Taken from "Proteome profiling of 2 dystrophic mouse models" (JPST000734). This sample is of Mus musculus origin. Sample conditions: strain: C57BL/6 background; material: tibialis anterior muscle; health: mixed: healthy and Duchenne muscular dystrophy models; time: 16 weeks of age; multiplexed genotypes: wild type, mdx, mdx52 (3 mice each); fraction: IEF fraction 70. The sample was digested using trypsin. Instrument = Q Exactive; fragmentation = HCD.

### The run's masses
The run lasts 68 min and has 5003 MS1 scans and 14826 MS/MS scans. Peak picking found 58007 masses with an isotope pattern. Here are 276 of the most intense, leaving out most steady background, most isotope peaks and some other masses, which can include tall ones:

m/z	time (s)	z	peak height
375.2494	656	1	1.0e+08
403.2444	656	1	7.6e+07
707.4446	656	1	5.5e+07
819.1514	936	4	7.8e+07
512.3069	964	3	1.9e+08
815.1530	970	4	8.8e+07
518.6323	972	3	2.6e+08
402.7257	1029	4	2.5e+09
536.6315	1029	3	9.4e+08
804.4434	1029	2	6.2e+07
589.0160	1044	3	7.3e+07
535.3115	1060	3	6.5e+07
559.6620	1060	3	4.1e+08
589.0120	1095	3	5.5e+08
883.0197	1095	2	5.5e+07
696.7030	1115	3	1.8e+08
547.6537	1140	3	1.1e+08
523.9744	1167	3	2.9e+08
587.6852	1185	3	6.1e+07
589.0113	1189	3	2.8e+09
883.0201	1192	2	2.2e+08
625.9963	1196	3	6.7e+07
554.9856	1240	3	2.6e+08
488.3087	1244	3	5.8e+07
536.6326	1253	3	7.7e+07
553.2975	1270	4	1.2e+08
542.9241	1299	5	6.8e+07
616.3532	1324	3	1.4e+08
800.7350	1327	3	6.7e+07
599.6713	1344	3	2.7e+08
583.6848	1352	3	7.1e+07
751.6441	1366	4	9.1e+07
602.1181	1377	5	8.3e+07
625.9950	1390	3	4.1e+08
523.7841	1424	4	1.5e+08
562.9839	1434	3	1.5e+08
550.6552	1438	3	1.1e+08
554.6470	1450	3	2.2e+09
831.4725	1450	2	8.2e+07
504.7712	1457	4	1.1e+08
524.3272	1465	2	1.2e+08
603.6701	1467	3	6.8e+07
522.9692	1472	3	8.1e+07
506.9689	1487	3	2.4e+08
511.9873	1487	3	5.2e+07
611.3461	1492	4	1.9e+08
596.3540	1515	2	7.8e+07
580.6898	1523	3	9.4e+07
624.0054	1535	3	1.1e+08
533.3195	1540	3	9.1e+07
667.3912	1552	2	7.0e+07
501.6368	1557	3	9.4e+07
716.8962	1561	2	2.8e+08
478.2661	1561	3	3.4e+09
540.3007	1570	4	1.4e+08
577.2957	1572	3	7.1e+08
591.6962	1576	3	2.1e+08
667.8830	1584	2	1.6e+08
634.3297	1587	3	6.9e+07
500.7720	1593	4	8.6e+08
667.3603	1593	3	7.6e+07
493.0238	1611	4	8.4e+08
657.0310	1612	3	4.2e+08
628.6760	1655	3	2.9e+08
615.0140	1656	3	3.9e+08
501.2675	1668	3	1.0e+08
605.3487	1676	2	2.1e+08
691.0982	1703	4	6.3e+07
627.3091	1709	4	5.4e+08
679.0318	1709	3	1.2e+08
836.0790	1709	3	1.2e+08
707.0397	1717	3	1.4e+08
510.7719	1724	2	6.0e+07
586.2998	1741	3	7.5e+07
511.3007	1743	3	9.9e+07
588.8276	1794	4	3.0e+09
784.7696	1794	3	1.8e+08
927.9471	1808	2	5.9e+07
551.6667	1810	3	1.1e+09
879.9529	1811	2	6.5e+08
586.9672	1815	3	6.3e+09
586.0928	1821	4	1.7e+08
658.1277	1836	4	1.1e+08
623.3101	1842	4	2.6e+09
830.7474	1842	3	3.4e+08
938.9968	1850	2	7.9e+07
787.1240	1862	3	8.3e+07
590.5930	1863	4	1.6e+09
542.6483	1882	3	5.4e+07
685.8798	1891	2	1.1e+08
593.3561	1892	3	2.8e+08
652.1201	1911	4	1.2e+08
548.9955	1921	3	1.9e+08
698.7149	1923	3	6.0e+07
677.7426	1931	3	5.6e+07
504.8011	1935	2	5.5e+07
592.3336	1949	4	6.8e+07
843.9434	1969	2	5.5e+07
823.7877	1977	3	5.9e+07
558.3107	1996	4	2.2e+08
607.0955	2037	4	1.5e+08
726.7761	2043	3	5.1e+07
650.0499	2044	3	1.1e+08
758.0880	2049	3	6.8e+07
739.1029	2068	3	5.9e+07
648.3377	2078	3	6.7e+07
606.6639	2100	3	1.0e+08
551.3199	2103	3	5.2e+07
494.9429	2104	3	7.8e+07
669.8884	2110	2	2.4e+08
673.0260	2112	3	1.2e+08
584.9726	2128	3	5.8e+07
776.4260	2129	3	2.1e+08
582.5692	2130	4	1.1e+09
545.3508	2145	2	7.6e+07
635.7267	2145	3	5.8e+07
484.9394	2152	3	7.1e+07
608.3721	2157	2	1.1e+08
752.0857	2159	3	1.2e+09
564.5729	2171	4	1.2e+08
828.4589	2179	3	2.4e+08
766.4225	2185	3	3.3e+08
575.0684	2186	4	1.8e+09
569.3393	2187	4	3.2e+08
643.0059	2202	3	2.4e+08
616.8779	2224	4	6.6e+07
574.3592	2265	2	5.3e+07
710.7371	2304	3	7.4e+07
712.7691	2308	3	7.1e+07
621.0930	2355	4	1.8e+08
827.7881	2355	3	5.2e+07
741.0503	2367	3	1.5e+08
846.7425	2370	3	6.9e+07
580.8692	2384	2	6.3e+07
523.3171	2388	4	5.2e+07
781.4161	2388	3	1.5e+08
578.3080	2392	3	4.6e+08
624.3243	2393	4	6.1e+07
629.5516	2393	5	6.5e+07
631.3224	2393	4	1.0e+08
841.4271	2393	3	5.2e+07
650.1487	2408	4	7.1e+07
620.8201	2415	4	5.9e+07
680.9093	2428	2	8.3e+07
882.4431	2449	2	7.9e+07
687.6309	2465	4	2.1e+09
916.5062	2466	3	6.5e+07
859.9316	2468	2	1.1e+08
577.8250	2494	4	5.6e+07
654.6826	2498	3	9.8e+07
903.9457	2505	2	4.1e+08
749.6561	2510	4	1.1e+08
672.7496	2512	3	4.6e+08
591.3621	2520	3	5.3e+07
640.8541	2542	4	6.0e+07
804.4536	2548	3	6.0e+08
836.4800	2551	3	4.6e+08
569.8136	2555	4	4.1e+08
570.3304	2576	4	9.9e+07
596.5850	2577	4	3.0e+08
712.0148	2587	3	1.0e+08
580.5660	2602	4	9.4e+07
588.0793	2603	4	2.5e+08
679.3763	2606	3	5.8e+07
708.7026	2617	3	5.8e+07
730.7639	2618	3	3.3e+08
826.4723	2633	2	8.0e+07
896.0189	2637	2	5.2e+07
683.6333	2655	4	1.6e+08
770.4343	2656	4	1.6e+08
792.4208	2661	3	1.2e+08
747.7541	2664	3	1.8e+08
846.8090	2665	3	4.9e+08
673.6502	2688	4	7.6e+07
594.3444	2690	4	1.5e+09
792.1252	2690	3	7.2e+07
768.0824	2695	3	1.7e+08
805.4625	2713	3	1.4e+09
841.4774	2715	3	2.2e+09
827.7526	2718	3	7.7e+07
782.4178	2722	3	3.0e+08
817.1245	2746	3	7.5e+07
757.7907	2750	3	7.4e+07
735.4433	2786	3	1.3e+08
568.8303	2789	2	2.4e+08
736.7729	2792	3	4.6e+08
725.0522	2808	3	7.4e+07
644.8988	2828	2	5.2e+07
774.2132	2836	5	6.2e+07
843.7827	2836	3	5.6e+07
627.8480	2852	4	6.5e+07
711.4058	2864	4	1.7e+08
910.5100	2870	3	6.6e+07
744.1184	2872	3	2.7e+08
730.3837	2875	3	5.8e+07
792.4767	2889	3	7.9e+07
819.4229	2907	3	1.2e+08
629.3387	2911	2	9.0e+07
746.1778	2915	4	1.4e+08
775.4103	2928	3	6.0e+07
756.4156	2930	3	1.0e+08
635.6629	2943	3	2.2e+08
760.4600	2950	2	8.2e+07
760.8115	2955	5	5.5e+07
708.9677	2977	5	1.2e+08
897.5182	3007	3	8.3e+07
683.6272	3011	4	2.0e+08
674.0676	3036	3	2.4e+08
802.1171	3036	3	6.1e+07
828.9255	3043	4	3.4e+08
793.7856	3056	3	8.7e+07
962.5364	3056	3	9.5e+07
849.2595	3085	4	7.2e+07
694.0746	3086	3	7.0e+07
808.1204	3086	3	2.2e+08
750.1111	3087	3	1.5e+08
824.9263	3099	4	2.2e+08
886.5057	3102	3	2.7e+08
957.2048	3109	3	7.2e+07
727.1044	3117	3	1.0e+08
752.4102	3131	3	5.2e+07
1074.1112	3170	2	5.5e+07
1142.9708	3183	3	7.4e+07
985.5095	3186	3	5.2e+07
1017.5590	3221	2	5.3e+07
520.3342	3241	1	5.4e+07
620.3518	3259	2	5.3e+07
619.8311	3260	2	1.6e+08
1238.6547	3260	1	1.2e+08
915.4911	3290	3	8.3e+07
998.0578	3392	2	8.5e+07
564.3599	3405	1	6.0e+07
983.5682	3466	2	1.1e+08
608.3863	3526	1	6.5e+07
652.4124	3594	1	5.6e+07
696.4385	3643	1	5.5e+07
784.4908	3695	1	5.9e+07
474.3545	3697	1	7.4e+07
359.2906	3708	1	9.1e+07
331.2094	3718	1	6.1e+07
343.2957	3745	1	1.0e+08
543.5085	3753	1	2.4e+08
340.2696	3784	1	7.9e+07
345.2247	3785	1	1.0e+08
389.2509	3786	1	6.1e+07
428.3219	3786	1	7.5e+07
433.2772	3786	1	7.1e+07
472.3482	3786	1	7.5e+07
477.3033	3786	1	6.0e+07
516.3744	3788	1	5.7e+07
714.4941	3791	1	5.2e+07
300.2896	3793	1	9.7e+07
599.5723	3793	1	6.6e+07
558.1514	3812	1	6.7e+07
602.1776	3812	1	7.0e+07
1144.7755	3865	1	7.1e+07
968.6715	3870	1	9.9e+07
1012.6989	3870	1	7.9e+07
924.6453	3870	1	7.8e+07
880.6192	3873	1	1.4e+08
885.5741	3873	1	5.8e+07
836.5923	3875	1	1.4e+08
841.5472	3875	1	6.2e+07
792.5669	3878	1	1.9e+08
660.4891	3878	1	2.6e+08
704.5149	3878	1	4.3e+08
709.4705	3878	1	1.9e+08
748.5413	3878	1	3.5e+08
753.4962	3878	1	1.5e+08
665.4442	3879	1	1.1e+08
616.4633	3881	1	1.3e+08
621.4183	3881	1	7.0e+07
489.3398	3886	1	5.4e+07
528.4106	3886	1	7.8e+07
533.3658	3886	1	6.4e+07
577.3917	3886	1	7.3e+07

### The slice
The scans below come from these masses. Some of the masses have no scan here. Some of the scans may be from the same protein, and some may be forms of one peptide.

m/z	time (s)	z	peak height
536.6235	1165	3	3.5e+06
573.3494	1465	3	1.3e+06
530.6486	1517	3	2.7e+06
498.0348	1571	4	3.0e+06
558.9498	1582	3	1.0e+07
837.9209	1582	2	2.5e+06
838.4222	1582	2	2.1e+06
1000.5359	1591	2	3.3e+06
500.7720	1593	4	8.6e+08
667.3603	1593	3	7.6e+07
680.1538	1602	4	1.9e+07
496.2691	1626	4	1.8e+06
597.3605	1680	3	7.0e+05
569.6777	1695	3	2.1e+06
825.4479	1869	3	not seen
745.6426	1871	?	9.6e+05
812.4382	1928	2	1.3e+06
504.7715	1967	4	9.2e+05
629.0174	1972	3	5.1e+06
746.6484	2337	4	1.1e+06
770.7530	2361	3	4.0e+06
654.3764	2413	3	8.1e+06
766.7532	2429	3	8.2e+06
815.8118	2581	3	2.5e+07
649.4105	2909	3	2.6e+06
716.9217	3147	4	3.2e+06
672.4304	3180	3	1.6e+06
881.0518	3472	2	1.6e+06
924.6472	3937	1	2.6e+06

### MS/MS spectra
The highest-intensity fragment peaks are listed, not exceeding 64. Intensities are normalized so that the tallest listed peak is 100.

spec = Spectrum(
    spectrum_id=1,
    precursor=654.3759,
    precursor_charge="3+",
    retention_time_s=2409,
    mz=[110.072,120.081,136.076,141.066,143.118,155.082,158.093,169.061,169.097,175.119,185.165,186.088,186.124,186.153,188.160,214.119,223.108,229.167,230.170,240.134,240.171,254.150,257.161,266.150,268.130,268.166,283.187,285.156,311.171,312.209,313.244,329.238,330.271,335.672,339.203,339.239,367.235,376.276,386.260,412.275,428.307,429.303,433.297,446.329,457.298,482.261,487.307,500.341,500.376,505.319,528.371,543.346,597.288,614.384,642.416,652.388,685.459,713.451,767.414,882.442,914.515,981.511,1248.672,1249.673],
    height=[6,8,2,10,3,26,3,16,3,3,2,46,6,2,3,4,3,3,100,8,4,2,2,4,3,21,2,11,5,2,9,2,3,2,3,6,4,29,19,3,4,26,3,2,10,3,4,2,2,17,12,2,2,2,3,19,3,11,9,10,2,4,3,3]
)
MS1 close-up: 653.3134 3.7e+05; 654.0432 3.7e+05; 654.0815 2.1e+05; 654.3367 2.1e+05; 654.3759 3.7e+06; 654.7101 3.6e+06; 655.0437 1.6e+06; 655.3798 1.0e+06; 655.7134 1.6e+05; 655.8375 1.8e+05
Top hit: ANVAK[+229.1629]PGLVDDFEK[+229.1629]
Estimated probability: 99%
From: ATP synthase peripheral stalk subunit d, mitochondrial (Atp5pd, Q9DCX2)
Marked peaks:
376.276 → y1
505.319 → y2
652.388 → y3
767.414 → y4
882.442 → y5
981.511 → y6
1248.672 → y9
186.088 → b2
285.156 → b3
713.451 → b5
487.307 → y2-H2O
169.061 → b2-NH3
268.130 → b3-NH3
158.093 → a2
257.161 → a3
685.459 → a5
268.166 → internal PGL
367.235 → internal PGLV
482.261 → internal PGLVD
528.371 → internal VAK[+229.1629]
597.288 → internal PGLVDD
642.416 → internal NVAK[+229.1629]
120.081 → Imm-F
230.170 → cleaved tag
1249.673 → y9 M+1

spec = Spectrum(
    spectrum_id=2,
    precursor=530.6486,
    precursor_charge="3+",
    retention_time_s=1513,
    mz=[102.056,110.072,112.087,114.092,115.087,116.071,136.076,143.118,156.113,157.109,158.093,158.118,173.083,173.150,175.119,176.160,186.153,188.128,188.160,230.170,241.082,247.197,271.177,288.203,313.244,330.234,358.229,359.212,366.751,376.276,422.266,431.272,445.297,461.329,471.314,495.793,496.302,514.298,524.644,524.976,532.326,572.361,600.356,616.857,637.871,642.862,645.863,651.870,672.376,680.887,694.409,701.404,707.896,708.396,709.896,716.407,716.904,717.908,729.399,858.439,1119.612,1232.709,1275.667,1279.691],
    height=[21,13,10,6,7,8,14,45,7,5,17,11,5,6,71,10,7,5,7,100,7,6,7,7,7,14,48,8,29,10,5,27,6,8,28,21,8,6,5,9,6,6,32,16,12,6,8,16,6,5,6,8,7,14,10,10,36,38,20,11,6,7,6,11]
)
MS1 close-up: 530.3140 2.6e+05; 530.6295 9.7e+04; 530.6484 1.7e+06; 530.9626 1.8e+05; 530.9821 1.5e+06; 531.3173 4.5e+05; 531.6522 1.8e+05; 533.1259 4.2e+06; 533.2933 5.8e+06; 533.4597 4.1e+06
Top hit: [+229.1629]-QELEESK[+229.1629]IR
Estimated probability: 50%
Next best: [+229.1629]-QLEEESK[+229.1629]IR [25%]
The order of two neighbouring residues is in doubt.
Marked peaks for the first candidate:
175.119 → y1
288.203 → y2
366.751 → y4(2+)
431.272 → y5(2+)
495.793 → y6(2+)
1232.709 → y8
616.857 → y8(2+)
358.229 → b1
600.356 → b3
729.399 → b4
858.439 → b5
651.870 → b7(2+)
157.109 → y1-H2O
158.093 → y1-NH3
271.177 → y2-NH3
422.266 → y5-H2O(2+)
642.862 → b7-H2O(2+)
330.234 → a1
572.361 → a3
701.404 → a4
524.644 → prec-H2O(3+)
524.976 → prec-NH3(3+)
102.056 → Imm-E
112.087 → Imm-R-NH3
230.170 → cleaved tag

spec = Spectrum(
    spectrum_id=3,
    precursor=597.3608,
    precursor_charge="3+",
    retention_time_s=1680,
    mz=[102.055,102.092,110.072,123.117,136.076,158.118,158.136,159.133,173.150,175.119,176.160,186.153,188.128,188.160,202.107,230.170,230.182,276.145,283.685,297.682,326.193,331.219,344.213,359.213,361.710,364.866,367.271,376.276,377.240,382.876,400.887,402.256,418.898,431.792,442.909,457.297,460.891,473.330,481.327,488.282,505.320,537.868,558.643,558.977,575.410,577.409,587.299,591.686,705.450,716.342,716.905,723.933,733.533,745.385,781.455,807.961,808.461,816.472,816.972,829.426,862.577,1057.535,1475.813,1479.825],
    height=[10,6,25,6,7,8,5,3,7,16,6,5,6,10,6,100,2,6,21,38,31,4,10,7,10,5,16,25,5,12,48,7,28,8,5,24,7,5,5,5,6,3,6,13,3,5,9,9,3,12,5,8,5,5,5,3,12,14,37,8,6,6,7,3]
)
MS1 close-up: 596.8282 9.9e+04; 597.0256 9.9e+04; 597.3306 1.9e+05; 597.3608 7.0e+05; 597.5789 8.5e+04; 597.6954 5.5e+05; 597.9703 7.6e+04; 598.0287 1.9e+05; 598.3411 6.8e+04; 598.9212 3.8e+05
Top hit: [+229.1629]-NGGEELVEK[+229.1629]K[+229.1629]
Estimated probability: 99%
From: Integrin-linked kinase-associated serine/threonine phosphatase 2C (Ilkap, Q8R0F6)
Marked peaks:
376.276 → y1
733.533 → y2
367.271 → y2(2+)
862.577 → y3
431.792 → y3(2+)
481.327 → y4(2+)
537.868 → y5(2+)
723.933 → y9(2+)
344.213 → b1
587.299 → b4
716.342 → b5
829.426 → b6
1057.535 → b8
591.686 → prec-NH3(3+)
102.055 → Imm-E
230.170 → cleaved tag

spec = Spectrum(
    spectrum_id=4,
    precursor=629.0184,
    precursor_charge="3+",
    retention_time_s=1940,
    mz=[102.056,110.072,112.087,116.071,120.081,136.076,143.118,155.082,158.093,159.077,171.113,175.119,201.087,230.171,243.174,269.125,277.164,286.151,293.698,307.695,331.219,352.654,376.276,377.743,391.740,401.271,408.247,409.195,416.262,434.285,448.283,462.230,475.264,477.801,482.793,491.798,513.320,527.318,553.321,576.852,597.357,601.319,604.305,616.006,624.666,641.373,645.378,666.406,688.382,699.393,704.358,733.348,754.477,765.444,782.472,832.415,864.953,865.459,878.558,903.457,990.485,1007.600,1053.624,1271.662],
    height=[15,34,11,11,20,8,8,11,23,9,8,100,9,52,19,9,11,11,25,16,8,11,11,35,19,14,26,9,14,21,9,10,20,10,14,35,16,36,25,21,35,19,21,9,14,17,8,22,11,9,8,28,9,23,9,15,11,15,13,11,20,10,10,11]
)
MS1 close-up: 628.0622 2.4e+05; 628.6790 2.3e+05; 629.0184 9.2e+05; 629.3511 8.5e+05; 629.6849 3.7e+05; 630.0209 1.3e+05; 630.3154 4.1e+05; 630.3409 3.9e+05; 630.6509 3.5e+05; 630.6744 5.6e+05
Top hit: [+229.1629]-VREPAISAVEQ[+0.9840]TAQR
Estimated probability: 98%
From: Titin (Ttn, A2ASS6)
Marked peaks:
175.119 → y1
475.264 → y4
604.305 → y5
733.348 → y6
832.415 → y7
903.457 → y8
990.485 → y9
1271.662 → y12
243.174 → b2(2+)
307.695 → b3(2+)
782.472 → b5
391.740 → b5(2+)
448.283 → b6(2+)
491.798 → b7(2+)
1053.624 → b8
527.318 → b8(2+)
576.852 → b9(2+)
641.373 → b10(2+)
158.093 → y1-NH3
286.151 → y2-NH3
597.357 → b3-NH3
765.444 → b5-NH3
482.793 → b7-H2O(2+)
754.477 → a5
143.118 → internal AV-CO
159.077 → internal SA
171.113 → internal AV
102.056 → Imm-E
112.087 → Imm-R-NH3
230.171 → cleaved tag

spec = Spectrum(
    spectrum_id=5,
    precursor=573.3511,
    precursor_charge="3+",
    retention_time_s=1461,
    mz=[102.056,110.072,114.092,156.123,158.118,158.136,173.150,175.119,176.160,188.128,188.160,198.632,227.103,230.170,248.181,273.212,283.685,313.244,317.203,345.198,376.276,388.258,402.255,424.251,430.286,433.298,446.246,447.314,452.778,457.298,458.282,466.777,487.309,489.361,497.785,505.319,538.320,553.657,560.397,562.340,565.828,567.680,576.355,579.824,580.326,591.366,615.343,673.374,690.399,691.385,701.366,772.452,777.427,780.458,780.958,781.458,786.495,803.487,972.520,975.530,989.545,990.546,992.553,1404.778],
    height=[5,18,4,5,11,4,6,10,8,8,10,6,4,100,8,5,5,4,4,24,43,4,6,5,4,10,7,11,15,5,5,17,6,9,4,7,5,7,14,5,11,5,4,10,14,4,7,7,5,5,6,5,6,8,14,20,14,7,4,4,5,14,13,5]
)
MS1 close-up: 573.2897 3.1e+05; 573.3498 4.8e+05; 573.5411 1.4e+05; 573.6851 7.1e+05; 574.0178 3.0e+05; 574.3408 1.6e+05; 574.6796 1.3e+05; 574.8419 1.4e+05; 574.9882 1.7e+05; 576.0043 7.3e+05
Top hit: [+229.1629]-SEK[+229.1629]EPEAIK[+229.1629]
Estimated probability: 99%
From: Titin (Ttn, A2ASS6)
Marked peaks:
376.276 → y1
489.361 → y2
560.397 → y3
786.495 → y5
317.203 → b1
446.246 → b2
402.255 → b3(2+)
466.777 → b4(2+)
579.824 → b6(2+)
615.343 → b7(2+)
102.056 → Imm-E
230.170 → cleaved tag
580.326 → b6(2+) M+1

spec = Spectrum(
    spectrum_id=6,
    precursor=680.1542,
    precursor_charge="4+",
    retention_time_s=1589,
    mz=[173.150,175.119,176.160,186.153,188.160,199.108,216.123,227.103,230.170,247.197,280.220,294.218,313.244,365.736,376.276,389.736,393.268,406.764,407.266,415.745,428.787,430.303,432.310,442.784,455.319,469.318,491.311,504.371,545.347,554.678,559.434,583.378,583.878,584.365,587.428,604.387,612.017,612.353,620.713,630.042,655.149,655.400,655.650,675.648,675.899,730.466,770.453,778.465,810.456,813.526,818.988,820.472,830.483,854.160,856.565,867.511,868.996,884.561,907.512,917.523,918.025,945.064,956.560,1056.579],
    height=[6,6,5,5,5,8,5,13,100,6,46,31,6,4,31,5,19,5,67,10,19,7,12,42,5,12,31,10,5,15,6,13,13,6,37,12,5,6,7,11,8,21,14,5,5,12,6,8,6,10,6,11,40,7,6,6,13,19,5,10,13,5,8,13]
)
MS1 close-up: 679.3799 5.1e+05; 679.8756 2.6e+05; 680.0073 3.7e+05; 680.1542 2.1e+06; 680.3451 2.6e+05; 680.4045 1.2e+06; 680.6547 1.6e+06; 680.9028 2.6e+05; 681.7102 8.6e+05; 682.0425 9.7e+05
Top hit: [+229.1629]-K[+229.1629]PEAPPPK[+229.1629]EPEPEK[+100.0160]K[+229.1629]
Estimated probability: 85%
From: a variant or close relative of Titin (Ttn, A2ASS6)
Marked peaks:
376.276 → y1
604.387 → y2
830.483 → y4
415.745 → y4(2+)
1056.579 → y6
820.472 → y9(2+)
868.996 → y10(2+)
917.523 → y11(2+)
612.017 → y11(3+)
587.428 → b1
294.218 → b1(2+)
813.526 → b3
407.266 → b3(2+)
884.561 → b4
442.784 → b4(2+)
491.311 → b5(2+)
554.678 → b9(3+)
630.042 → b11(3+)
559.434 → a1
856.565 → a4
675.648 → prec-H2O(4+)
675.899 → prec-NH3(4+)
199.108 → internal PE-CO
227.103 → internal PE
455.319 → internal PK[+229.1629]
584.365 → internal PK[+229.1629]E
778.465 → internal PPPK[+229.1629]E
810.456 → internal PK[+229.1629]EPE
907.512 → internal PPK[+229.1629]EPE
230.170 → cleaved tag
612.353 → y11(3+) M+1
918.025 → y11(2+) M+1

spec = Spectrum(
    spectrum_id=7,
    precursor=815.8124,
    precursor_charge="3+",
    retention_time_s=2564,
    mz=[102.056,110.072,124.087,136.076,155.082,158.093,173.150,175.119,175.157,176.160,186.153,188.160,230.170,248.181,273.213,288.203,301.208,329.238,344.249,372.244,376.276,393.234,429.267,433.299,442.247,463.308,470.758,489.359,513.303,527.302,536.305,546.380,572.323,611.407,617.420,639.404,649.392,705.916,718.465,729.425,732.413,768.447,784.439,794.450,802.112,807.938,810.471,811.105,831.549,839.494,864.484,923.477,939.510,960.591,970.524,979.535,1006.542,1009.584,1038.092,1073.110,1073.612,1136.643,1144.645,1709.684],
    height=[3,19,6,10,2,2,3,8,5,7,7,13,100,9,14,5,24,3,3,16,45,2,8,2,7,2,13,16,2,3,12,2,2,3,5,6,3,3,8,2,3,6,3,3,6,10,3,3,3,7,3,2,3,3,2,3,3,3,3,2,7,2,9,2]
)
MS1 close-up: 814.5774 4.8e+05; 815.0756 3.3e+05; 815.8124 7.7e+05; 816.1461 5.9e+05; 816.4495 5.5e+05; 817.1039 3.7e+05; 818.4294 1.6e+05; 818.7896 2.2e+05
Top hit: [+229.1629]-AAGPLESSGK[+229.1629]EEITQLK[+229.1629]
Estimated probability: 99%
From: Ribosome-binding protein 1 (Rrbp1, Q99PL5)
Marked peaks:
376.276 → y1
489.359 → y2
617.420 → y3
718.465 → y4
831.549 → y5
960.591 → y6
839.494 → y11(2+)
1073.110 → y16(2+)
301.208 → b1
372.244 → b2
429.267 → b3
639.404 → b5
768.447 → b6
807.938 → b12(2+)
864.484 → b13(2+)
970.524 → b15-NH3(2+)
273.213 → a1
344.249 → a2
611.407 → a5
102.056 → Imm-E
230.170 → cleaved tag

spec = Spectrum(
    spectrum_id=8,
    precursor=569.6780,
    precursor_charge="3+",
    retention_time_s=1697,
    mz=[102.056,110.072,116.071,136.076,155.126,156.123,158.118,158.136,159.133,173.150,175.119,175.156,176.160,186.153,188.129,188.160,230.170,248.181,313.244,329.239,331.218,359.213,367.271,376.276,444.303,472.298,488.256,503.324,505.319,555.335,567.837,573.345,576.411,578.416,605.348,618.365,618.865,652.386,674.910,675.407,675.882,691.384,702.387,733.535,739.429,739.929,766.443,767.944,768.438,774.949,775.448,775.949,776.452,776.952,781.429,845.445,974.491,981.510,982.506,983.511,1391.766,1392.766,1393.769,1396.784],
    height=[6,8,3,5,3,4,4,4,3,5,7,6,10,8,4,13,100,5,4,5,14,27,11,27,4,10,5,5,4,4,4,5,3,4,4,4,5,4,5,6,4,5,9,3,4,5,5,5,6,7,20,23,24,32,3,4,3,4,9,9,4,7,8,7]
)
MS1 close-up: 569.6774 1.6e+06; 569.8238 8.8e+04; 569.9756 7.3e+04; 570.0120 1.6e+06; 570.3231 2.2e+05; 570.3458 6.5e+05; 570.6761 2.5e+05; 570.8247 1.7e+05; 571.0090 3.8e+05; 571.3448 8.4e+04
Top hit: [+229.1629]-ELTEE[+14.0157]EK[+229.1629]K[+229.1629]
Estimated probability: 80%
Next best: [+229.1629]-ELTEEE[+14.0157]K[+229.1629]K[+229.1629] [5%]
Too few site-determining ions to place the modification firmly.
From: Titin (Ttn, A2ASS6)
Marked peaks for the first candidate:
376.276 → y1
733.535 → y2
367.271 → y2(2+)
503.324 → y4(2+)
567.837 → y5(2+)
618.365 → y6(2+)
674.910 → y7(2+)
359.213 → b1
472.298 → b2
573.345 → b3
702.387 → b4
845.445 → b5
974.491 → b6
555.335 → b3-H2O
331.218 → a1
444.303 → a2
102.056 → Imm-E
230.170 → cleaved tag
618.865 → y6(2+) M+1
675.407 → y7(2+) M+1

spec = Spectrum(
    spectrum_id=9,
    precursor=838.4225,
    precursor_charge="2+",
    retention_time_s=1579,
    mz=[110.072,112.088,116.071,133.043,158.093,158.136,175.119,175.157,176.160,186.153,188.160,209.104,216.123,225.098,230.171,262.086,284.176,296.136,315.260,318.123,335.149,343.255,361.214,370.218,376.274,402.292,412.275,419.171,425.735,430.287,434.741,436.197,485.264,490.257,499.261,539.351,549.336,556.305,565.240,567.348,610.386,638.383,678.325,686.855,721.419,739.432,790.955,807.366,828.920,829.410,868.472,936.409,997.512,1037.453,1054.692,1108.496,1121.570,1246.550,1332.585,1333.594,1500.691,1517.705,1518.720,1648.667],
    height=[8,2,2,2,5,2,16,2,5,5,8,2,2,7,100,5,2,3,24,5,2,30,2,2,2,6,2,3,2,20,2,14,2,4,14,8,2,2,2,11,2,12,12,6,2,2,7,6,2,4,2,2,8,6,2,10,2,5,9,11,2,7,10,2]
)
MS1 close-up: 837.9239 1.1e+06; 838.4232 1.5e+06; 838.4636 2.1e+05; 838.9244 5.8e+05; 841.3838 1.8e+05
Top hit: [+229.1629]-ISHATEELETC[+57.0215]R as its M+1 isotope
Estimated probability: 99%
From: Melanoma inhibitory activity protein 2 (Mia2, Q91ZV0)
Marked peaks:
175.119 → y1
335.149 → y2
436.197 → y3
565.240 → y4
678.325 → y5
807.366 → y6
936.409 → y7
1037.453 → y8
1108.496 → y9
1332.585 → y11
343.255 → b1
430.287 → b2
567.348 → b3
638.383 → b4
739.432 → b5
868.472 → b6
434.741 → b6(2+)
997.512 → b7
499.261 → b7(2+)
158.093 → y1-NH3
318.123 → y2-NH3
419.171 → y3-NH3
412.275 → b2-H2O
549.336 → b3-H2O
721.419 → b5-H2O
425.735 → b6-H2O(2+)
490.257 → b7-H2O(2+)
315.260 → a1
402.292 → a2
539.351 → a3
610.386 → a4
828.920 → prec-H2O(2+)
829.410 → prec-NH3(2+)
209.104 → internal HA
225.098 → internal SH
262.086 → internal TC[+57.0215]
296.136 → internal SHA
110.072 → Imm-H
112.088 → Imm-R-NH3
133.043 → Imm-C(cam)
230.171 → cleaved tag
1333.594 → y11 M+1

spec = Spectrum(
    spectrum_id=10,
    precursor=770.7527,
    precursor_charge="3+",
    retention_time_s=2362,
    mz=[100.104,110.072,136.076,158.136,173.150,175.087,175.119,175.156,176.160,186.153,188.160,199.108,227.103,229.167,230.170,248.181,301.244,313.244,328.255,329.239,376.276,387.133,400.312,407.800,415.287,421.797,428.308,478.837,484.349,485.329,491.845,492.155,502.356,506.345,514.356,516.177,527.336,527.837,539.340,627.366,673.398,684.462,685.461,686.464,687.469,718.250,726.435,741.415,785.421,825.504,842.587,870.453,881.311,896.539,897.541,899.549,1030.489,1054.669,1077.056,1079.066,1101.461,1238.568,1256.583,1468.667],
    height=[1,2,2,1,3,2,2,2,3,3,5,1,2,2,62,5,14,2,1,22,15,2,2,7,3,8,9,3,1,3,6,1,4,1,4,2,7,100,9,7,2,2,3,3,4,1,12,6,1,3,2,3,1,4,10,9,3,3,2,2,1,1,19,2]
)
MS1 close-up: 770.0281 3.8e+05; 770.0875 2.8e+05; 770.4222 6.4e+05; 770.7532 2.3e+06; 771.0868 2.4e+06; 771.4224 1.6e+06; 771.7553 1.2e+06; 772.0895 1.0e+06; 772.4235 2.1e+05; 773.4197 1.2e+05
Top hit: [+229.1629]-VVGK[+229.1629]PDPEC[+57.0215]EW[+15.9949]YK[+229.1629]
Estimated probability: 90%
From: Titin (Ttn, A2ASS6)
Marked peaks:
376.276 → y1
539.340 → y2
741.415 → y3
870.453 → y4
1030.489 → y5
1256.583 → y7
1468.667 → y9
329.239 → b1
428.308 → b2
485.329 → b3
842.587 → b4
421.797 → b4(2+)
1054.669 → b6
527.837 → b6(2+)
785.421 → b10(2+)
1238.568 → y7-H2O
301.244 → a1
400.312 → a2
199.108 → internal PE-CO
227.103 → internal PE
387.133 → internal PEC[+57.0215]
415.287 → internal GK[+229.1629]
492.155 → internal C[+57.0215]EW[+15.9949]
514.356 → internal VGK[+229.1629]
516.177 → internal PEC[+57.0215]E
627.366 → internal GK[+229.1629]PD
718.250 → internal PEC[+57.0215]EW[+15.9949]
881.311 → internal PEC[+57.0215]EW[+15.9949]Y
136.076 → Imm-Y
230.170 → cleaved tag

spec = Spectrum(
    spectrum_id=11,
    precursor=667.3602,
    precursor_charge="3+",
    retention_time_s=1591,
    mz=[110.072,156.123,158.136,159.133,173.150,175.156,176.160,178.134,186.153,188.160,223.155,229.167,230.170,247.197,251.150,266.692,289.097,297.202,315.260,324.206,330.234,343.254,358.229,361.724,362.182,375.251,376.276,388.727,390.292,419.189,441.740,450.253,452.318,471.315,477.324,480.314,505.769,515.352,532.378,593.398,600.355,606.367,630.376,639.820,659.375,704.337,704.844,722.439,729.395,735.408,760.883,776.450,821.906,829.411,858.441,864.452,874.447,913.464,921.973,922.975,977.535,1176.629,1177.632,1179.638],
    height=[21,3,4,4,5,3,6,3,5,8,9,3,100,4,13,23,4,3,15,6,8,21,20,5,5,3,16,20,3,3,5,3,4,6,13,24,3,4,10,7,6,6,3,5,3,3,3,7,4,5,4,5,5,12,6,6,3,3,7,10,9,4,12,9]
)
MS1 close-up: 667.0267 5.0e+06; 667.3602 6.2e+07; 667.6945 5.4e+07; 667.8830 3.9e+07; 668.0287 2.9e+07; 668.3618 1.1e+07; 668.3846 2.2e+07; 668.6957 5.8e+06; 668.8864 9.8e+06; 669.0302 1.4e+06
Top hit: [+229.1629]-IHLEC[+57.0215]QVDEDRK[+229.1629]
Estimated probability: 99%
From: Titin (Ttn, A2ASS6)
Marked peaks:
376.276 → y1
532.378 → y2
266.692 → y2(2+)
324.206 → y3(2+)
776.450 → y4
388.727 → y4(2+)
639.820 → y8(2+)
704.337 → y9(2+)
760.883 → y10(2+)
829.411 → y11(2+)
343.254 → b1
480.314 → b2
593.398 → b3
297.202 → b3(2+)
722.439 → b4
361.724 → b4(2+)
441.740 → b5(2+)
505.769 → b6(2+)
515.352 → y2-NH3
630.376 → y3-NH3
874.447 → y5-NH3
315.260 → a1
452.318 → a2
223.155 → internal HL-CO
251.150 → internal HL
289.097 → internal C[+57.0215]Q
110.072 → Imm-H
230.170 → cleaved tag
704.844 → y9(2+) M+1

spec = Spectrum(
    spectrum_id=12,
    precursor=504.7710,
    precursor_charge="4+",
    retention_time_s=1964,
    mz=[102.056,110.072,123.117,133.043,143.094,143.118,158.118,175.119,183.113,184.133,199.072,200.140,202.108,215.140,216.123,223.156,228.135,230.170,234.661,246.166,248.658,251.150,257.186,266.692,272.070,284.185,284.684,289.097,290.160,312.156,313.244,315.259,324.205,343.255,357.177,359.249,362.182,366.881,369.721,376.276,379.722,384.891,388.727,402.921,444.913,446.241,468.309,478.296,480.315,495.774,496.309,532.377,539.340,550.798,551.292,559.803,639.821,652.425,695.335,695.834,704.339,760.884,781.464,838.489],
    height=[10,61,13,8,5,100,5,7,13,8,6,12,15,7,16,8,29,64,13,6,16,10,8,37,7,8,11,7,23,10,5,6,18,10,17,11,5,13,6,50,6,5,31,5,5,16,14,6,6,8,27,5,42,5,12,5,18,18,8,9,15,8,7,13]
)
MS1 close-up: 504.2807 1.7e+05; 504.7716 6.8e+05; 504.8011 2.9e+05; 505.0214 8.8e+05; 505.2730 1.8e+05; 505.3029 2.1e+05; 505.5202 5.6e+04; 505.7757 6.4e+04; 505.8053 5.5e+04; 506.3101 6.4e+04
Relative to scan 11, the neutral mass is about 16.00 Da heavier. Recurring here: scan 11's y1, y2, y2(2+), y3(2+), y4(2+), y8(2+), y9(2+) and y10(2+). Moved by the same mass, divided by the ion's charge: that scan's b2 to 496.309, b4(2+) to 369.721.
Top hit: [+229.1629]-IH[+15.9949]LEC[+57.0215]QVDEDRK[+229.1629]
Estimated probability: 90%
From: Titin (Ttn, A2ASS6)
Marked peaks:
376.276 → y1
532.377 → y2
266.692 → y2(2+)
324.205 → y3(2+)
388.727 → y4(2+)
446.241 → y5(2+)
495.774 → y6(2+)
559.803 → y7(2+)
639.821 → y8(2+)
704.339 → y9(2+)
760.884 → y10(2+)
343.255 → b1
496.309 → b2
248.658 → b2(2+)
369.721 → b4(2+)
359.249 → y1-NH3
379.722 → y4-H2O(2+)
550.798 → y7-H2O(2+)
551.292 → y7-NH3(2+)
695.335 → y9-H2O(2+)
695.834 → y9-NH3(2+)
478.296 → b2-H2O
315.259 → a1
468.309 → a2
200.140 → internal QV-CO
228.135 → internal QV
289.097 → internal C[+57.0215]Q
102.056 → Imm-E
110.072 → Imm-H
133.043 → Imm-C(cam)
230.170 → cleaved tag

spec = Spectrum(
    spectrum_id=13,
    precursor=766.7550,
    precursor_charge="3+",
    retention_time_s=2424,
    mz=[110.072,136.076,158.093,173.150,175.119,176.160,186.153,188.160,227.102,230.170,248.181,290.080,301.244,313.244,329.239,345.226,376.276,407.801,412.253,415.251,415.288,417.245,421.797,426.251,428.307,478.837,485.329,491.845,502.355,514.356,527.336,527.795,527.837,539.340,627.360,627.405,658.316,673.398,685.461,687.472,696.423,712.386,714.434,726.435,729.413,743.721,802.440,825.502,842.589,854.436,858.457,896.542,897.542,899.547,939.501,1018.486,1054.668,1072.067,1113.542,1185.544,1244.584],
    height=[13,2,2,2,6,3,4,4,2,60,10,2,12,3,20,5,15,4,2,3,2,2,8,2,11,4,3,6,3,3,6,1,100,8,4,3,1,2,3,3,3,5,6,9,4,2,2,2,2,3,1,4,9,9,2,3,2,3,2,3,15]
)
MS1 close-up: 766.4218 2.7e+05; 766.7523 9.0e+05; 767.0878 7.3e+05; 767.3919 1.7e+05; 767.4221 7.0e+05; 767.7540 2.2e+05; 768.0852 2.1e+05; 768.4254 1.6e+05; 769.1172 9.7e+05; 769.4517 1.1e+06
Against scan 10, this peptide measures about 11.99 Da lighter. Shared peaks include scan 10's b2, b3, b4, b4(2+), b6, b6(2+), y1 and y2. Moved by the same mass: scan 10's y3 to 729.413, y4 to 858.457, y5 to 1018.486, y7 to 1244.584.
Top hit: [+229.1629]-VVGK[+229.1629]PDPEC[+57.0215]EW[+3.9949]YK[+229.1629]
Estimated probability: 90%
From: Titin (Ttn, A2ASS6)
Marked peaks:
376.276 → y1
539.340 → y2
729.413 → y3
858.457 → y4
1018.486 → y5
1244.584 → y7
329.239 → b1
428.307 → b2
485.329 → b3
842.589 → b4
421.797 → b4(2+)
1054.668 → b6
527.837 → b6(2+)
712.386 → y3-NH3
301.244 → a1
227.102 → internal PE
290.080 → internal EC[+57.0215]
415.288 → internal GK[+229.1629]
514.356 → internal VGK[+229.1629]
136.076 → Imm-Y
230.170 → cleaved tag

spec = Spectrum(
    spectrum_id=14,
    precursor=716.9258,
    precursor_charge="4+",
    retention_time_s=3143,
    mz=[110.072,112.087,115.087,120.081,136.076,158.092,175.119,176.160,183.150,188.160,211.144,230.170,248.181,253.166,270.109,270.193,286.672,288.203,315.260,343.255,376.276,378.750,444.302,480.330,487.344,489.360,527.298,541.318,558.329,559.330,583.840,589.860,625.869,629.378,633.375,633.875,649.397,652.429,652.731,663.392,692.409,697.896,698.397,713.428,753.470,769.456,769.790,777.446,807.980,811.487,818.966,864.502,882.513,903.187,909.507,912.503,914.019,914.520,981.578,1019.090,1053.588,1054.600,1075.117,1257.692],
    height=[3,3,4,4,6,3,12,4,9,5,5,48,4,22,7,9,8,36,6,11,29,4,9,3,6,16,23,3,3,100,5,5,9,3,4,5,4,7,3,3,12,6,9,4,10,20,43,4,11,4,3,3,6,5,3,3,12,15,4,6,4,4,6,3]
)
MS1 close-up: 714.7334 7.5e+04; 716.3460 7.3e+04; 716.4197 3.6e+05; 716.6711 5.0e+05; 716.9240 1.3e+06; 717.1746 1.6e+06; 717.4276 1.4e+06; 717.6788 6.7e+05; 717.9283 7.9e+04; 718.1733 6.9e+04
Top hit: [+229.1629]-LTDIRPIPDK[+229.1629]EFVETYIK[+229.1629]
Estimated probability: 99%
From: Syndetin (Vps50, Q8CI71)
Marked peaks:
376.276 → y1
489.360 → y2
652.429 → y3
753.470 → y4
882.513 → y5
981.578 → y6
1257.692 → y8
807.980 → y9(2+)
914.019 → y11(2+)
1019.090 → y13(2+)
769.456 → y15(3+)
343.255 → b1
444.302 → b2
559.330 → b3
625.869 → b9(2+)
864.502 → y5-H2O
541.318 → b3-H2O
811.487 → b5-NH3
315.260 → a1
183.150 → internal PI-CO
211.144 → internal PI
270.193 → internal IR
480.330 → internal IRPI
112.087 → Imm-R-NH3
120.081 → Imm-F
136.076 → Imm-Y
230.170 → cleaved tag
769.790 → y15(3+) M+1
914.520 → y11(2+) M+1

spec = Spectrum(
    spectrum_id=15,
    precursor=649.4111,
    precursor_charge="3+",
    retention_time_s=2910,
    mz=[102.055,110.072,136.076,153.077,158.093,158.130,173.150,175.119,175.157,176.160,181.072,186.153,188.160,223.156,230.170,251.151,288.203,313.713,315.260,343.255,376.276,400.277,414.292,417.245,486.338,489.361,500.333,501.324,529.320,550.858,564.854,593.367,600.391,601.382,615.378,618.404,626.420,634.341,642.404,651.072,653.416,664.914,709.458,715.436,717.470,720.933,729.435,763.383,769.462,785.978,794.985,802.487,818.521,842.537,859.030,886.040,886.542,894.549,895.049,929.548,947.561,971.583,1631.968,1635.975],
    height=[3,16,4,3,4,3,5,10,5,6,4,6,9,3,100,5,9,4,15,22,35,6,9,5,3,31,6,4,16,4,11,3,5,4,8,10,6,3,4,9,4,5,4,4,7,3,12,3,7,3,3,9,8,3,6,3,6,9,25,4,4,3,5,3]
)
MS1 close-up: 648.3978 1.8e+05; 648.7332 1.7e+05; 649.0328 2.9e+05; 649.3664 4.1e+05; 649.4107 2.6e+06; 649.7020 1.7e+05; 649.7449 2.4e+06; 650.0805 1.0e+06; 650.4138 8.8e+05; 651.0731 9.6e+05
Top hit: [+229.1629]-LGELK[+229.1629]ETVELK[+229.1629]
Estimated probability: 99%
From: Golgin subfamily A member 2 (Golga2, Q921M4)
Marked peaks:
376.276 → y1
489.361 → y2
618.404 → y3
717.470 → y4
818.521 → y5
947.561 → y6
709.458 → y8(2+)
802.487 → y10(2+)
343.255 → b1
400.277 → b2
529.320 → b3
642.404 → b4
500.333 → b5(2+)
564.854 → b6(2+)
615.378 → b7(2+)
664.914 → b8(2+)
729.435 → b9(2+)
785.978 → b10(2+)
600.391 → y3-H2O
601.382 → y3-NH3
929.548 → y6-H2O
315.260 → a1
501.324 → a3
102.055 → Imm-E
230.170 → cleaved tag

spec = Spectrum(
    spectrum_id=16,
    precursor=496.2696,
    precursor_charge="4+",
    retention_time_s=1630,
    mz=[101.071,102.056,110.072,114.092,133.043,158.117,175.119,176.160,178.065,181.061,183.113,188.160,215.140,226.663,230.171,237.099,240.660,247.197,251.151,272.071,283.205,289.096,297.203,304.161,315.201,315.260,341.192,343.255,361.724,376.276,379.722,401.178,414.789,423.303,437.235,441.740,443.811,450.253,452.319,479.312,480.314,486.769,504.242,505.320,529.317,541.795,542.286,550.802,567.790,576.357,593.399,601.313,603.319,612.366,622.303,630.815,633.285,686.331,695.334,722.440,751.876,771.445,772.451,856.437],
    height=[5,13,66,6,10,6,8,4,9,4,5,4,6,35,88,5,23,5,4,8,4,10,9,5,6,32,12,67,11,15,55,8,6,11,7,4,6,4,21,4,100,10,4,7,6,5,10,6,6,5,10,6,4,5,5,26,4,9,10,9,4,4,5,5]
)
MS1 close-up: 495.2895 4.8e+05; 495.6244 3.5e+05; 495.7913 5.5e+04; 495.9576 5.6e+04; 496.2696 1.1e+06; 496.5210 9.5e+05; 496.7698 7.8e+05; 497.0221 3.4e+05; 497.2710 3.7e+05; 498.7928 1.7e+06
Against scan 11, the neutral mass is about 18.01 Da lighter. Shared peaks include scan 11's b1, b2, b3, b3(2+), b4, b4(2+), b5(2+) and y1. Shifted by that mass, divided by the ion's charge: scan 11's y3(2+) to 315.201, y4(2+) to 379.722, y8(2+) to 630.815, y9(2+) to 695.334, y10(2+) to 751.876.
Top hit: [+229.1629]-IHLEC[+57.0215]QVDED[-18.0106]RK[+229.1629]
Estimated probability: 85%
From: Titin (Ttn, A2ASS6)
Marked peaks:
376.276 → y1
315.201 → y3(2+)
379.722 → y4(2+)
437.235 → y5(2+)
486.769 → y6(2+)
550.802 → y7(2+)
630.815 → y8(2+)
695.334 → y9(2+)
751.876 → y10(2+)
343.255 → b1
480.314 → b2
240.660 → b2(2+)
593.399 → b3
297.203 → b3(2+)
722.440 → b4
361.724 → b4(2+)
441.740 → b5(2+)
612.366 → y3-NH3
856.437 → y5-NH3
541.795 → y7-H2O(2+)
542.286 → y7-NH3(2+)
622.303 → y8-NH3(2+)
686.331 → y9-H2O(2+)
315.260 → a1
452.319 → a2
251.151 → internal HL
289.096 → internal C[+57.0215]Q
101.071 → Imm-Q
102.056 → Imm-E
110.072 → Imm-H
133.043 → Imm-C(cam)
230.171 → cleaved tag

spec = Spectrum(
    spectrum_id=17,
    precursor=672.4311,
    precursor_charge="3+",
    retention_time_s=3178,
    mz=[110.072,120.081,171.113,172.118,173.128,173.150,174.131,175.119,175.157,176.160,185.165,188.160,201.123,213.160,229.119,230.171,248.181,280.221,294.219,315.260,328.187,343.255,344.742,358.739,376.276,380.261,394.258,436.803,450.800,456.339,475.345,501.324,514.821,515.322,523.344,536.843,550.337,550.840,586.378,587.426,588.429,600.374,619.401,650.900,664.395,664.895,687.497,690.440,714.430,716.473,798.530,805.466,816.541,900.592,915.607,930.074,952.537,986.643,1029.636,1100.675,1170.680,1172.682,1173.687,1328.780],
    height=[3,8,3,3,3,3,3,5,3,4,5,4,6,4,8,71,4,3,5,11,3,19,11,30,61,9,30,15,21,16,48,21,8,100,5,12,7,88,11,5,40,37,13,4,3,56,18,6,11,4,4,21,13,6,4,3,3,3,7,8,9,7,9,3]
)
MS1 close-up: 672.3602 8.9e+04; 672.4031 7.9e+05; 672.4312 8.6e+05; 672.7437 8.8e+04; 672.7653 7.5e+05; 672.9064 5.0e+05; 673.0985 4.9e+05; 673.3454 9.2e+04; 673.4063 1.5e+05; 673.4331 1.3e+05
Top hit: [+229.1629]-K[+229.1629]EALEAVEVLVK[+229.1629]
Estimated probability: 99%
From: Cytoskeleton-associated protein 5 (Ckap5, A2AGT5)
Marked peaks:
376.276 → y1
475.345 → y2
588.429 → y3
687.497 → y4
816.541 → y5
915.607 → y6
986.643 → y7
587.426 → b1
294.219 → b1(2+)
716.473 → b2
358.739 → b2(2+)
394.258 → b3(2+)
900.592 → b4
450.800 → b4(2+)
1029.636 → b5
515.322 → b5(2+)
1100.675 → b6
550.840 → b6(2+)
600.374 → b7(2+)
1328.780 → b8
664.895 → b8(2+)
714.430 → b9(2+)
798.530 → y5-H2O
171.113 → internal AV
185.165 → internal VL-CO
201.123 → internal VE-CO
213.160 → internal VL
229.119 → internal VE
328.187 → internal VEV
230.171 → cleaved tag

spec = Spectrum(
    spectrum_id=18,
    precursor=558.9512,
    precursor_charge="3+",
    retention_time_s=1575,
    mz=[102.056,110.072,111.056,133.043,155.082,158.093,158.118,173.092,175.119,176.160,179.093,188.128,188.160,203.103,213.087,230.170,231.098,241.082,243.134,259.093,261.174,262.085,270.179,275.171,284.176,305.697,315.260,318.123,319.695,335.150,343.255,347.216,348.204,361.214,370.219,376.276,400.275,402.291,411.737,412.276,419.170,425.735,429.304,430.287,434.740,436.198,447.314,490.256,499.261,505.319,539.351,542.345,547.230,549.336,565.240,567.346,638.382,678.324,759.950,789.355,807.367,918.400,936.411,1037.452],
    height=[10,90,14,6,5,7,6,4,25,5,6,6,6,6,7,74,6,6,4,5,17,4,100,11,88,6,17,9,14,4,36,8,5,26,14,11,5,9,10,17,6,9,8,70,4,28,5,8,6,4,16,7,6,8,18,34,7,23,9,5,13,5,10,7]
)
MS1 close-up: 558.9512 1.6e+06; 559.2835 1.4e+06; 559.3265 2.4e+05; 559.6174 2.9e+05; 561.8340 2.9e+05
Top hit: [+229.1629]-ISHATEELETC[+57.0215]R
Estimated probability: 99%
From: Melanoma inhibitory activity protein 2 (Mia2, Q91ZV0)
Marked peaks:
175.119 → y1
335.150 → y2
436.198 → y3
565.240 → y4
678.324 → y5
807.367 → y6
936.411 → y7
1037.452 → y8
343.255 → b1
430.287 → b2
567.346 → b3
284.176 → b3(2+)
638.382 → b4
319.695 → b4(2+)
370.219 → b5(2+)
434.740 → b6(2+)
499.261 → b7(2+)
158.093 → y1-NH3
318.123 → y2-NH3
419.170 → y3-NH3
547.230 → y4-H2O
789.355 → y6-H2O
918.400 → y7-H2O
412.276 → b2-H2O
549.336 → b3-H2O
275.171 → b3-H2O(2+)
361.214 → b5-H2O(2+)
425.735 → b6-H2O(2+)
490.256 → b7-H2O(2+)
315.260 → a1
402.291 → a2
539.351 → a3
155.082 → internal AT-H2O
173.092 → internal AT
203.103 → internal TE-CO
213.087 → internal TE-H2O
231.098 → internal TE
241.082 → internal EE-H2O
243.134 → internal EL
259.093 → internal EE
262.085 → internal TC[+57.0215]
102.056 → Imm-E
110.072 → Imm-H
133.043 → Imm-C(cam)
230.170 → cleaved tag

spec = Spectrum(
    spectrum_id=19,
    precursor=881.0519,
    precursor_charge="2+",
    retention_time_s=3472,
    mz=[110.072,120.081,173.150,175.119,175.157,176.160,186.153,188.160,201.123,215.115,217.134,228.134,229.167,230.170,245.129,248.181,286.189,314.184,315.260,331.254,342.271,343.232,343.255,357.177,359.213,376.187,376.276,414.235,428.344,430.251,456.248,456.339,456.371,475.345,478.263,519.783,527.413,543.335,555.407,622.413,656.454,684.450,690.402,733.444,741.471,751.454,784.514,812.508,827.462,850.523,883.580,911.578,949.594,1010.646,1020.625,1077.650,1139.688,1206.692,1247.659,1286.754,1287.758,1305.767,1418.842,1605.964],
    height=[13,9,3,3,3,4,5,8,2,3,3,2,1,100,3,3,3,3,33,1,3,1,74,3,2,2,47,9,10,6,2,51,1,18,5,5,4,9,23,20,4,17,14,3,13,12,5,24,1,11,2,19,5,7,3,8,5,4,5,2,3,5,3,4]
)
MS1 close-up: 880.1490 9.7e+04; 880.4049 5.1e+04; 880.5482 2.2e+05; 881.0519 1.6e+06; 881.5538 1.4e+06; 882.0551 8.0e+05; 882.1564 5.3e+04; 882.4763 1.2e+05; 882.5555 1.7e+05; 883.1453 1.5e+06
Top hit: [+229.1629]-LIVEGAVVEFVK[+229.1629]
Estimated probability: 99%
From: Titin (Ttn, A2ASS6)
Marked peaks:
376.276 → y1
475.345 → y2
622.413 → y3
751.454 → y4
850.523 → y5
949.594 → y6
1020.625 → y7
1077.650 → y8
1206.692 → y9
1305.767 → y10
1418.842 → y11
343.255 → b1
456.339 → b2
555.407 → b3
684.450 → b4
741.471 → b5
812.508 → b6
911.578 → b7
1010.646 → b8
1139.688 → b9
1286.754 → b10
733.444 → y4-H2O
1287.758 → y10-H2O
315.260 → a1
428.344 → a2
527.413 → a3
656.454 → a4
784.514 → a6
883.580 → a7
228.134 → internal GAV
357.177 → internal VEGA
376.187 → internal VEF
120.081 → Imm-F
230.170 → cleaved tag

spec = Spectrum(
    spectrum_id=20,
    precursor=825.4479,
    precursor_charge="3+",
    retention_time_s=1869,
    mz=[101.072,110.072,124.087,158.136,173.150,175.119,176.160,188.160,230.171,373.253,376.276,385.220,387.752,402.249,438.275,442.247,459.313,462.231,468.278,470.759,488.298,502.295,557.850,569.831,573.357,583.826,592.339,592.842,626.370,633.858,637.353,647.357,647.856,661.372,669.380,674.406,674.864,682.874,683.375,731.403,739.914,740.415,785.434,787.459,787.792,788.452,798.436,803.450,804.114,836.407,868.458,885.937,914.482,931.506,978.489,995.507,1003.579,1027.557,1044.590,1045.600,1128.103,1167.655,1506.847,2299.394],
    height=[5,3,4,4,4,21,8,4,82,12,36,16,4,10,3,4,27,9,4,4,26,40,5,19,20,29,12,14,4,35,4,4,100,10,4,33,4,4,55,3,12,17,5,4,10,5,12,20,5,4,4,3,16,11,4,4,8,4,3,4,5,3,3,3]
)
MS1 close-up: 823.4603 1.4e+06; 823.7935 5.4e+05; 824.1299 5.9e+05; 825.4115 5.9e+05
Top hit: [+229.1629]-GK[+229.1629]ETEYQALQETNM[+15.9949]K[+229.1629] as its M+1 isotope
Estimated probability: 98%
From: Thyroid hormone receptor interactor 11 (Trip11, B2RY51)
Marked peaks:
376.276 → y1
637.353 → y3
995.507 → y6
1003.579 → b5
502.295 → b5(2+)
583.826 → b6(2+)
647.856 → b7(2+)
683.375 → b8(2+)
739.914 → b9(2+)
868.458 → b11(2+)
459.313 → y2-CH4SO
573.357 → y3-CH4SO
674.406 → y4-CH4SO
803.450 → y5-CH4SO
931.506 → y6-CH4SO
1044.590 → y7-CH4SO
674.864 → b8-NH3(2+)
731.403 → b9-NH3(2+)
101.072 → Imm-Q
230.171 → cleaved tag
740.415 → b9(2+) M+1
1045.600 → y7-CH4SO M+1

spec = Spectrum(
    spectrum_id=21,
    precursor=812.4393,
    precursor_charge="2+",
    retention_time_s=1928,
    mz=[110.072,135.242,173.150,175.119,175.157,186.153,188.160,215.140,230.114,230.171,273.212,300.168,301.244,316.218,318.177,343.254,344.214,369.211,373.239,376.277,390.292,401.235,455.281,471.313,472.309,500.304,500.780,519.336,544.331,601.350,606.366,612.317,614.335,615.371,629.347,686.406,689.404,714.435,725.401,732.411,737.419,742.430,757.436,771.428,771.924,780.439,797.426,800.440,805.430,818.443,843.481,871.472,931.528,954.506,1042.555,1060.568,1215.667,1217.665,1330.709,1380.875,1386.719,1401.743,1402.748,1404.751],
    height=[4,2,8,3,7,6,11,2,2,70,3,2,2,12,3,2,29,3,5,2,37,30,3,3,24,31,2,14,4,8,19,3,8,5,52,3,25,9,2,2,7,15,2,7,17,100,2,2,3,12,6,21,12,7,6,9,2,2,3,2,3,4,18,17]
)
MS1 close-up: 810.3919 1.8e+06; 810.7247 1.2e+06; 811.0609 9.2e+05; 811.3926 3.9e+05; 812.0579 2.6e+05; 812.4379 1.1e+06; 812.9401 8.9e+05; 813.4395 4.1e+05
Top hit: [+229.1629]-NGVEIEM[+15.9949]SE[+14.0157]K[+229.1629]
Estimated probability: 90%
From: Titin (Ttn, A2ASS6)
Marked peaks:
376.277 → y1
519.336 → y2
606.366 → y3
344.214 → b1
401.235 → b2
500.304 → b3
629.347 → b4
742.430 → b5
871.472 → b6
689.404 → y4-CH4SO
818.443 → y5-CH4SO
931.528 → y6-CH4SO
1060.568 → y7-CH4SO
725.401 → b5-NH3
954.506 → b7-CH4SO
316.218 → a1
373.239 → a2
472.309 → a3
601.350 → a4
714.435 → a5
843.481 → a6
780.439 → prec-CH4SO(2+)
230.171 → cleaved tag

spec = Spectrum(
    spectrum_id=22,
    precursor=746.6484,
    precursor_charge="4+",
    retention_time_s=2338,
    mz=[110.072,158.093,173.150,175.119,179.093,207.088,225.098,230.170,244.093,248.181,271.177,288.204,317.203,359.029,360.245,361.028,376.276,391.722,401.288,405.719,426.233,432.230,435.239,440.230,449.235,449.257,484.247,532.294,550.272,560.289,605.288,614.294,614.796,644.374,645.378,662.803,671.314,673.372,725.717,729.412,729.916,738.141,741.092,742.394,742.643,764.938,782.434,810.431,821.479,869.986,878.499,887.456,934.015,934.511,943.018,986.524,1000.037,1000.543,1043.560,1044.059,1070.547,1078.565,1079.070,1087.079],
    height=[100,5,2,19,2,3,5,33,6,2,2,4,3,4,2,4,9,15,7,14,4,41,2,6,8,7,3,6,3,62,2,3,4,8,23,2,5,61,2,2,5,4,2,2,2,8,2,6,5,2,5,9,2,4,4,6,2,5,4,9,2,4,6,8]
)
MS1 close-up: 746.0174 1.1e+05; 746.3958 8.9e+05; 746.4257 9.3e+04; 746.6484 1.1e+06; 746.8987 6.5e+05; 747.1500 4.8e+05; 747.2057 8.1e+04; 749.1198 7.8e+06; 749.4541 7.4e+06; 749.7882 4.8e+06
Top hit: [+229.1629]-SDQLHSSNENLANK[+229.1629]VNENELLR as its M+1 isotope
Estimated probability: 99%
From: Thyroid hormone receptor interactor 11 (Trip11, B2RY51)
Marked peaks:
175.119 → y1
288.204 → y2
401.288 → y3
644.374 → y5
887.456 → y7
986.524 → y8
729.412 → y10(2+)
764.938 → y11(2+)
821.479 → y12(2+)
878.499 → y13(2+)
943.018 → y14(2+)
1000.037 → y15(2+)
1043.560 → y16(2+)
1087.079 → y17(2+)
317.203 → b1
432.230 → b2
560.289 → b3
673.372 → b4
810.431 → b5
405.719 → b5(2+)
449.235 → b6(2+)
614.294 → b9(2+)
671.314 → b10(2+)
158.093 → y1-NH3
271.177 → y2-NH3
869.986 → y13-NH3(2+)
934.015 → y14-H2O(2+)
934.511 → y14-NH3(2+)
1078.565 → y17-NH3(2+)
440.230 → b6-H2O(2+)
605.288 → b9-H2O(2+)
662.803 → b10-NH3(2+)
532.294 → a3
645.378 → a4
782.434 → a5
207.088 → internal HS-H2O
225.098 → internal HS
244.093 → internal DQ
110.072 → Imm-H
230.170 → cleaved tag
614.796 → b9(2+) M+1
729.916 → y10(2+) M+1
1000.543 → y15(2+) M+1
1044.059 → y16(2+) M+1
1079.070 → y17-NH3(2+) M+1

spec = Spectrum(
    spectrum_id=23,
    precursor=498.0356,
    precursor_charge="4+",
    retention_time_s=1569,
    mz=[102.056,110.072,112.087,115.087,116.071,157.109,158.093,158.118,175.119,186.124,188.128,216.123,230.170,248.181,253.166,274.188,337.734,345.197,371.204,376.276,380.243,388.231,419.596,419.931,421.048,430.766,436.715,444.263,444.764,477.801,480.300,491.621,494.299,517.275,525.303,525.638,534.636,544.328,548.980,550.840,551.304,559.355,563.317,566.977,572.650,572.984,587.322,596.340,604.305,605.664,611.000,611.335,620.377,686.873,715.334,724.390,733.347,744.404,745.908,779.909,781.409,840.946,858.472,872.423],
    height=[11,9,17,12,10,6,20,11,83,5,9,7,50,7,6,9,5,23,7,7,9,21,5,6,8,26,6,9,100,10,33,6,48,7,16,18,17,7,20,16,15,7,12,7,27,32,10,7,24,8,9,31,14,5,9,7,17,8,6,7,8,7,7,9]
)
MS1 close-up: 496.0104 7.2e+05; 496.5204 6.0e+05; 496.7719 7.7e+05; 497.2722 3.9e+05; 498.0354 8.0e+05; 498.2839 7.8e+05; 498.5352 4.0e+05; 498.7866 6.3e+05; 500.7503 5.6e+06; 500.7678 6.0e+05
Top hit: [+229.1629]-DK[+229.1629]GEVIRESENVR
Estimated probability: 99%
From: Titin (Ttn, A2ASS6)
Marked peaks:
175.119 → y1
274.188 → y2
388.231 → y3
517.275 → y4
604.305 → y5
733.347 → y6
551.304 → y9(2+)
548.980 → y12(3+)
345.197 → b1
380.243 → b3(2+)
444.764 → b4(2+)
494.299 → b5(2+)
550.840 → b6(2+)
419.596 → b7(3+)
491.621 → b9(3+)
534.636 → b10(3+)
858.472 → b11(2+)
572.650 → b11(3+)
157.109 → y1-H2O
158.093 → y1-NH3
371.204 → y3-NH3
715.334 → y6-H2O
872.423 → y7-NH3
436.715 → y7-NH3(2+)
620.377 → b7-NH3(2+)
544.328 → internal K[+229.1629]GE
102.056 → Imm-E
112.087 → Imm-R-NH3
230.170 → cleaved tag
419.931 → b7(3+) M+1
572.984 → b11(3+) M+1

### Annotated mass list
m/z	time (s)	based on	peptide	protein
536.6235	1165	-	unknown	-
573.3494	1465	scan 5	[+229.1629]-SEK[+229.1629]EPEAIK[+229.1629]	Ttn
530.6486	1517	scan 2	[+229.1629]-QELEESK[+229.1629]IR (uncertain)	-
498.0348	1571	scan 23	[+229.1629]-DK[+229.1629]GEVIRESENVR	Ttn
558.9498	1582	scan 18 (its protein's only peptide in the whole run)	[+229.1629]-ISHATEELETC[+57.0215]R	Mia2 (rests on one peptide)
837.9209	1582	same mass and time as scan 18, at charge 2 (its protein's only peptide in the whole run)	[+229.1629]-ISHATEELETC[+57.0215]R	Mia2 (rests on one peptide)
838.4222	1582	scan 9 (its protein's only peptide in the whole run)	[+229.1629]-ISHATEELETC[+57.0215]R as its M+1 isotope	Mia2 (rests on one peptide)
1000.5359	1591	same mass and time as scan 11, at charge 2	[+229.1629]-IHLEC[+57.0215]QVDEDRK[+229.1629]	Ttn
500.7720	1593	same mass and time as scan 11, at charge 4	[+229.1629]-IHLEC[+57.0215]QVDEDRK[+229.1629]	Ttn
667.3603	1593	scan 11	[+229.1629]-IHLEC[+57.0215]QVDEDRK[+229.1629]	Ttn
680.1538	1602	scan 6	[+229.1629]-K[+229.1629]PEAPPPK[+229.1629]EPEPEK[+100.0160]K[+229.1629]	a variant or close relative of Ttn
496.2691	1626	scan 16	[+229.1629]-IHLEC[+57.0215]QVDED[-18.0106]RK[+229.1629]	Ttn
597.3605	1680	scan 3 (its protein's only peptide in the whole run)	[+229.1629]-NGGEELVEK[+229.1629]K[+229.1629]	Ilkap (rests on one peptide)
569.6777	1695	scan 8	[+229.1629]-ELTEE[+14.0157]EK[+229.1629]K[+229.1629] (site uncertain)	Ttn
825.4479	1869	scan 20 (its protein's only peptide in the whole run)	[+229.1629]-GK[+229.1629]ETEYQALQETNM[+15.9949]K[+229.1629] as its M+1 isotope	Trip11 (rests on one peptide)
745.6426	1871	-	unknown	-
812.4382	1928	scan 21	[+229.1629]-NGVEIEM[+15.9949]SE[+14.0157]K[+229.1629]	Ttn
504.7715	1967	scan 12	[+229.1629]-IH[+15.9949]LEC[+57.0215]QVDEDRK[+229.1629]	Ttn
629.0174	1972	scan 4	[+229.1629]-VREPAISAVEQ[+0.9840]TAQR	Ttn
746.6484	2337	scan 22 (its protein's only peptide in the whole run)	[+229.1629]-SDQLHSSNENLANK[+229.1629]VNENELLR as its M+1 isotope	Trip11 (rests on one peptide)
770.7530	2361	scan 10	[+229.1629]-VVGK[+229.1629]PDPEC[+57.0215]EW[+15.9949]YK[+229.1629]	Ttn
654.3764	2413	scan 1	ANVAK[+229.1629]PGLVDDFEK[+229.1629]	Atp5pd
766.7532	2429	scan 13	[+229.1629]-VVGK[+229.1629]PDPEC[+57.0215]EW[+3.9949]YK[+229.1629]	Ttn
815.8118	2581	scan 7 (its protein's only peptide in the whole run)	[+229.1629]-AAGPLESSGK[+229.1629]EEITQLK[+229.1629]	Rrbp1 (rests on one peptide)
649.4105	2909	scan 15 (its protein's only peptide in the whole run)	[+229.1629]-LGELK[+229.1629]ETVELK[+229.1629]	Golga2 (rests on one peptide)
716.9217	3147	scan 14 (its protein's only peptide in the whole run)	[+229.1629]-LTDIRPIPDK[+229.1629]EFVETYIK[+229.1629]	Vps50 (rests on one peptide)
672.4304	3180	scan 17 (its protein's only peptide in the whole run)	[+229.1629]-K[+229.1629]EALEAVEVLVK[+229.1629]	Ckap5 (rests on one peptide)
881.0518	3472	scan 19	[+229.1629]-LIVEGAVVEFVK[+229.1629]	Ttn
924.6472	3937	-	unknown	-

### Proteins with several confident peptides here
- Scans 4, 5, 6, 8, 10, 11, 12, 13, 16, 19, 21 and 23: 9 peptides of Titin (Ttn, A2ASS6) or of its close relatives.
- Scans 20 and 22: 2 peptides of Thyroid hormone receptor interactor 11 (Trip11, B2RY51). These scans cover residues 1417-1438 and 1471-1485 of its 1976 residues.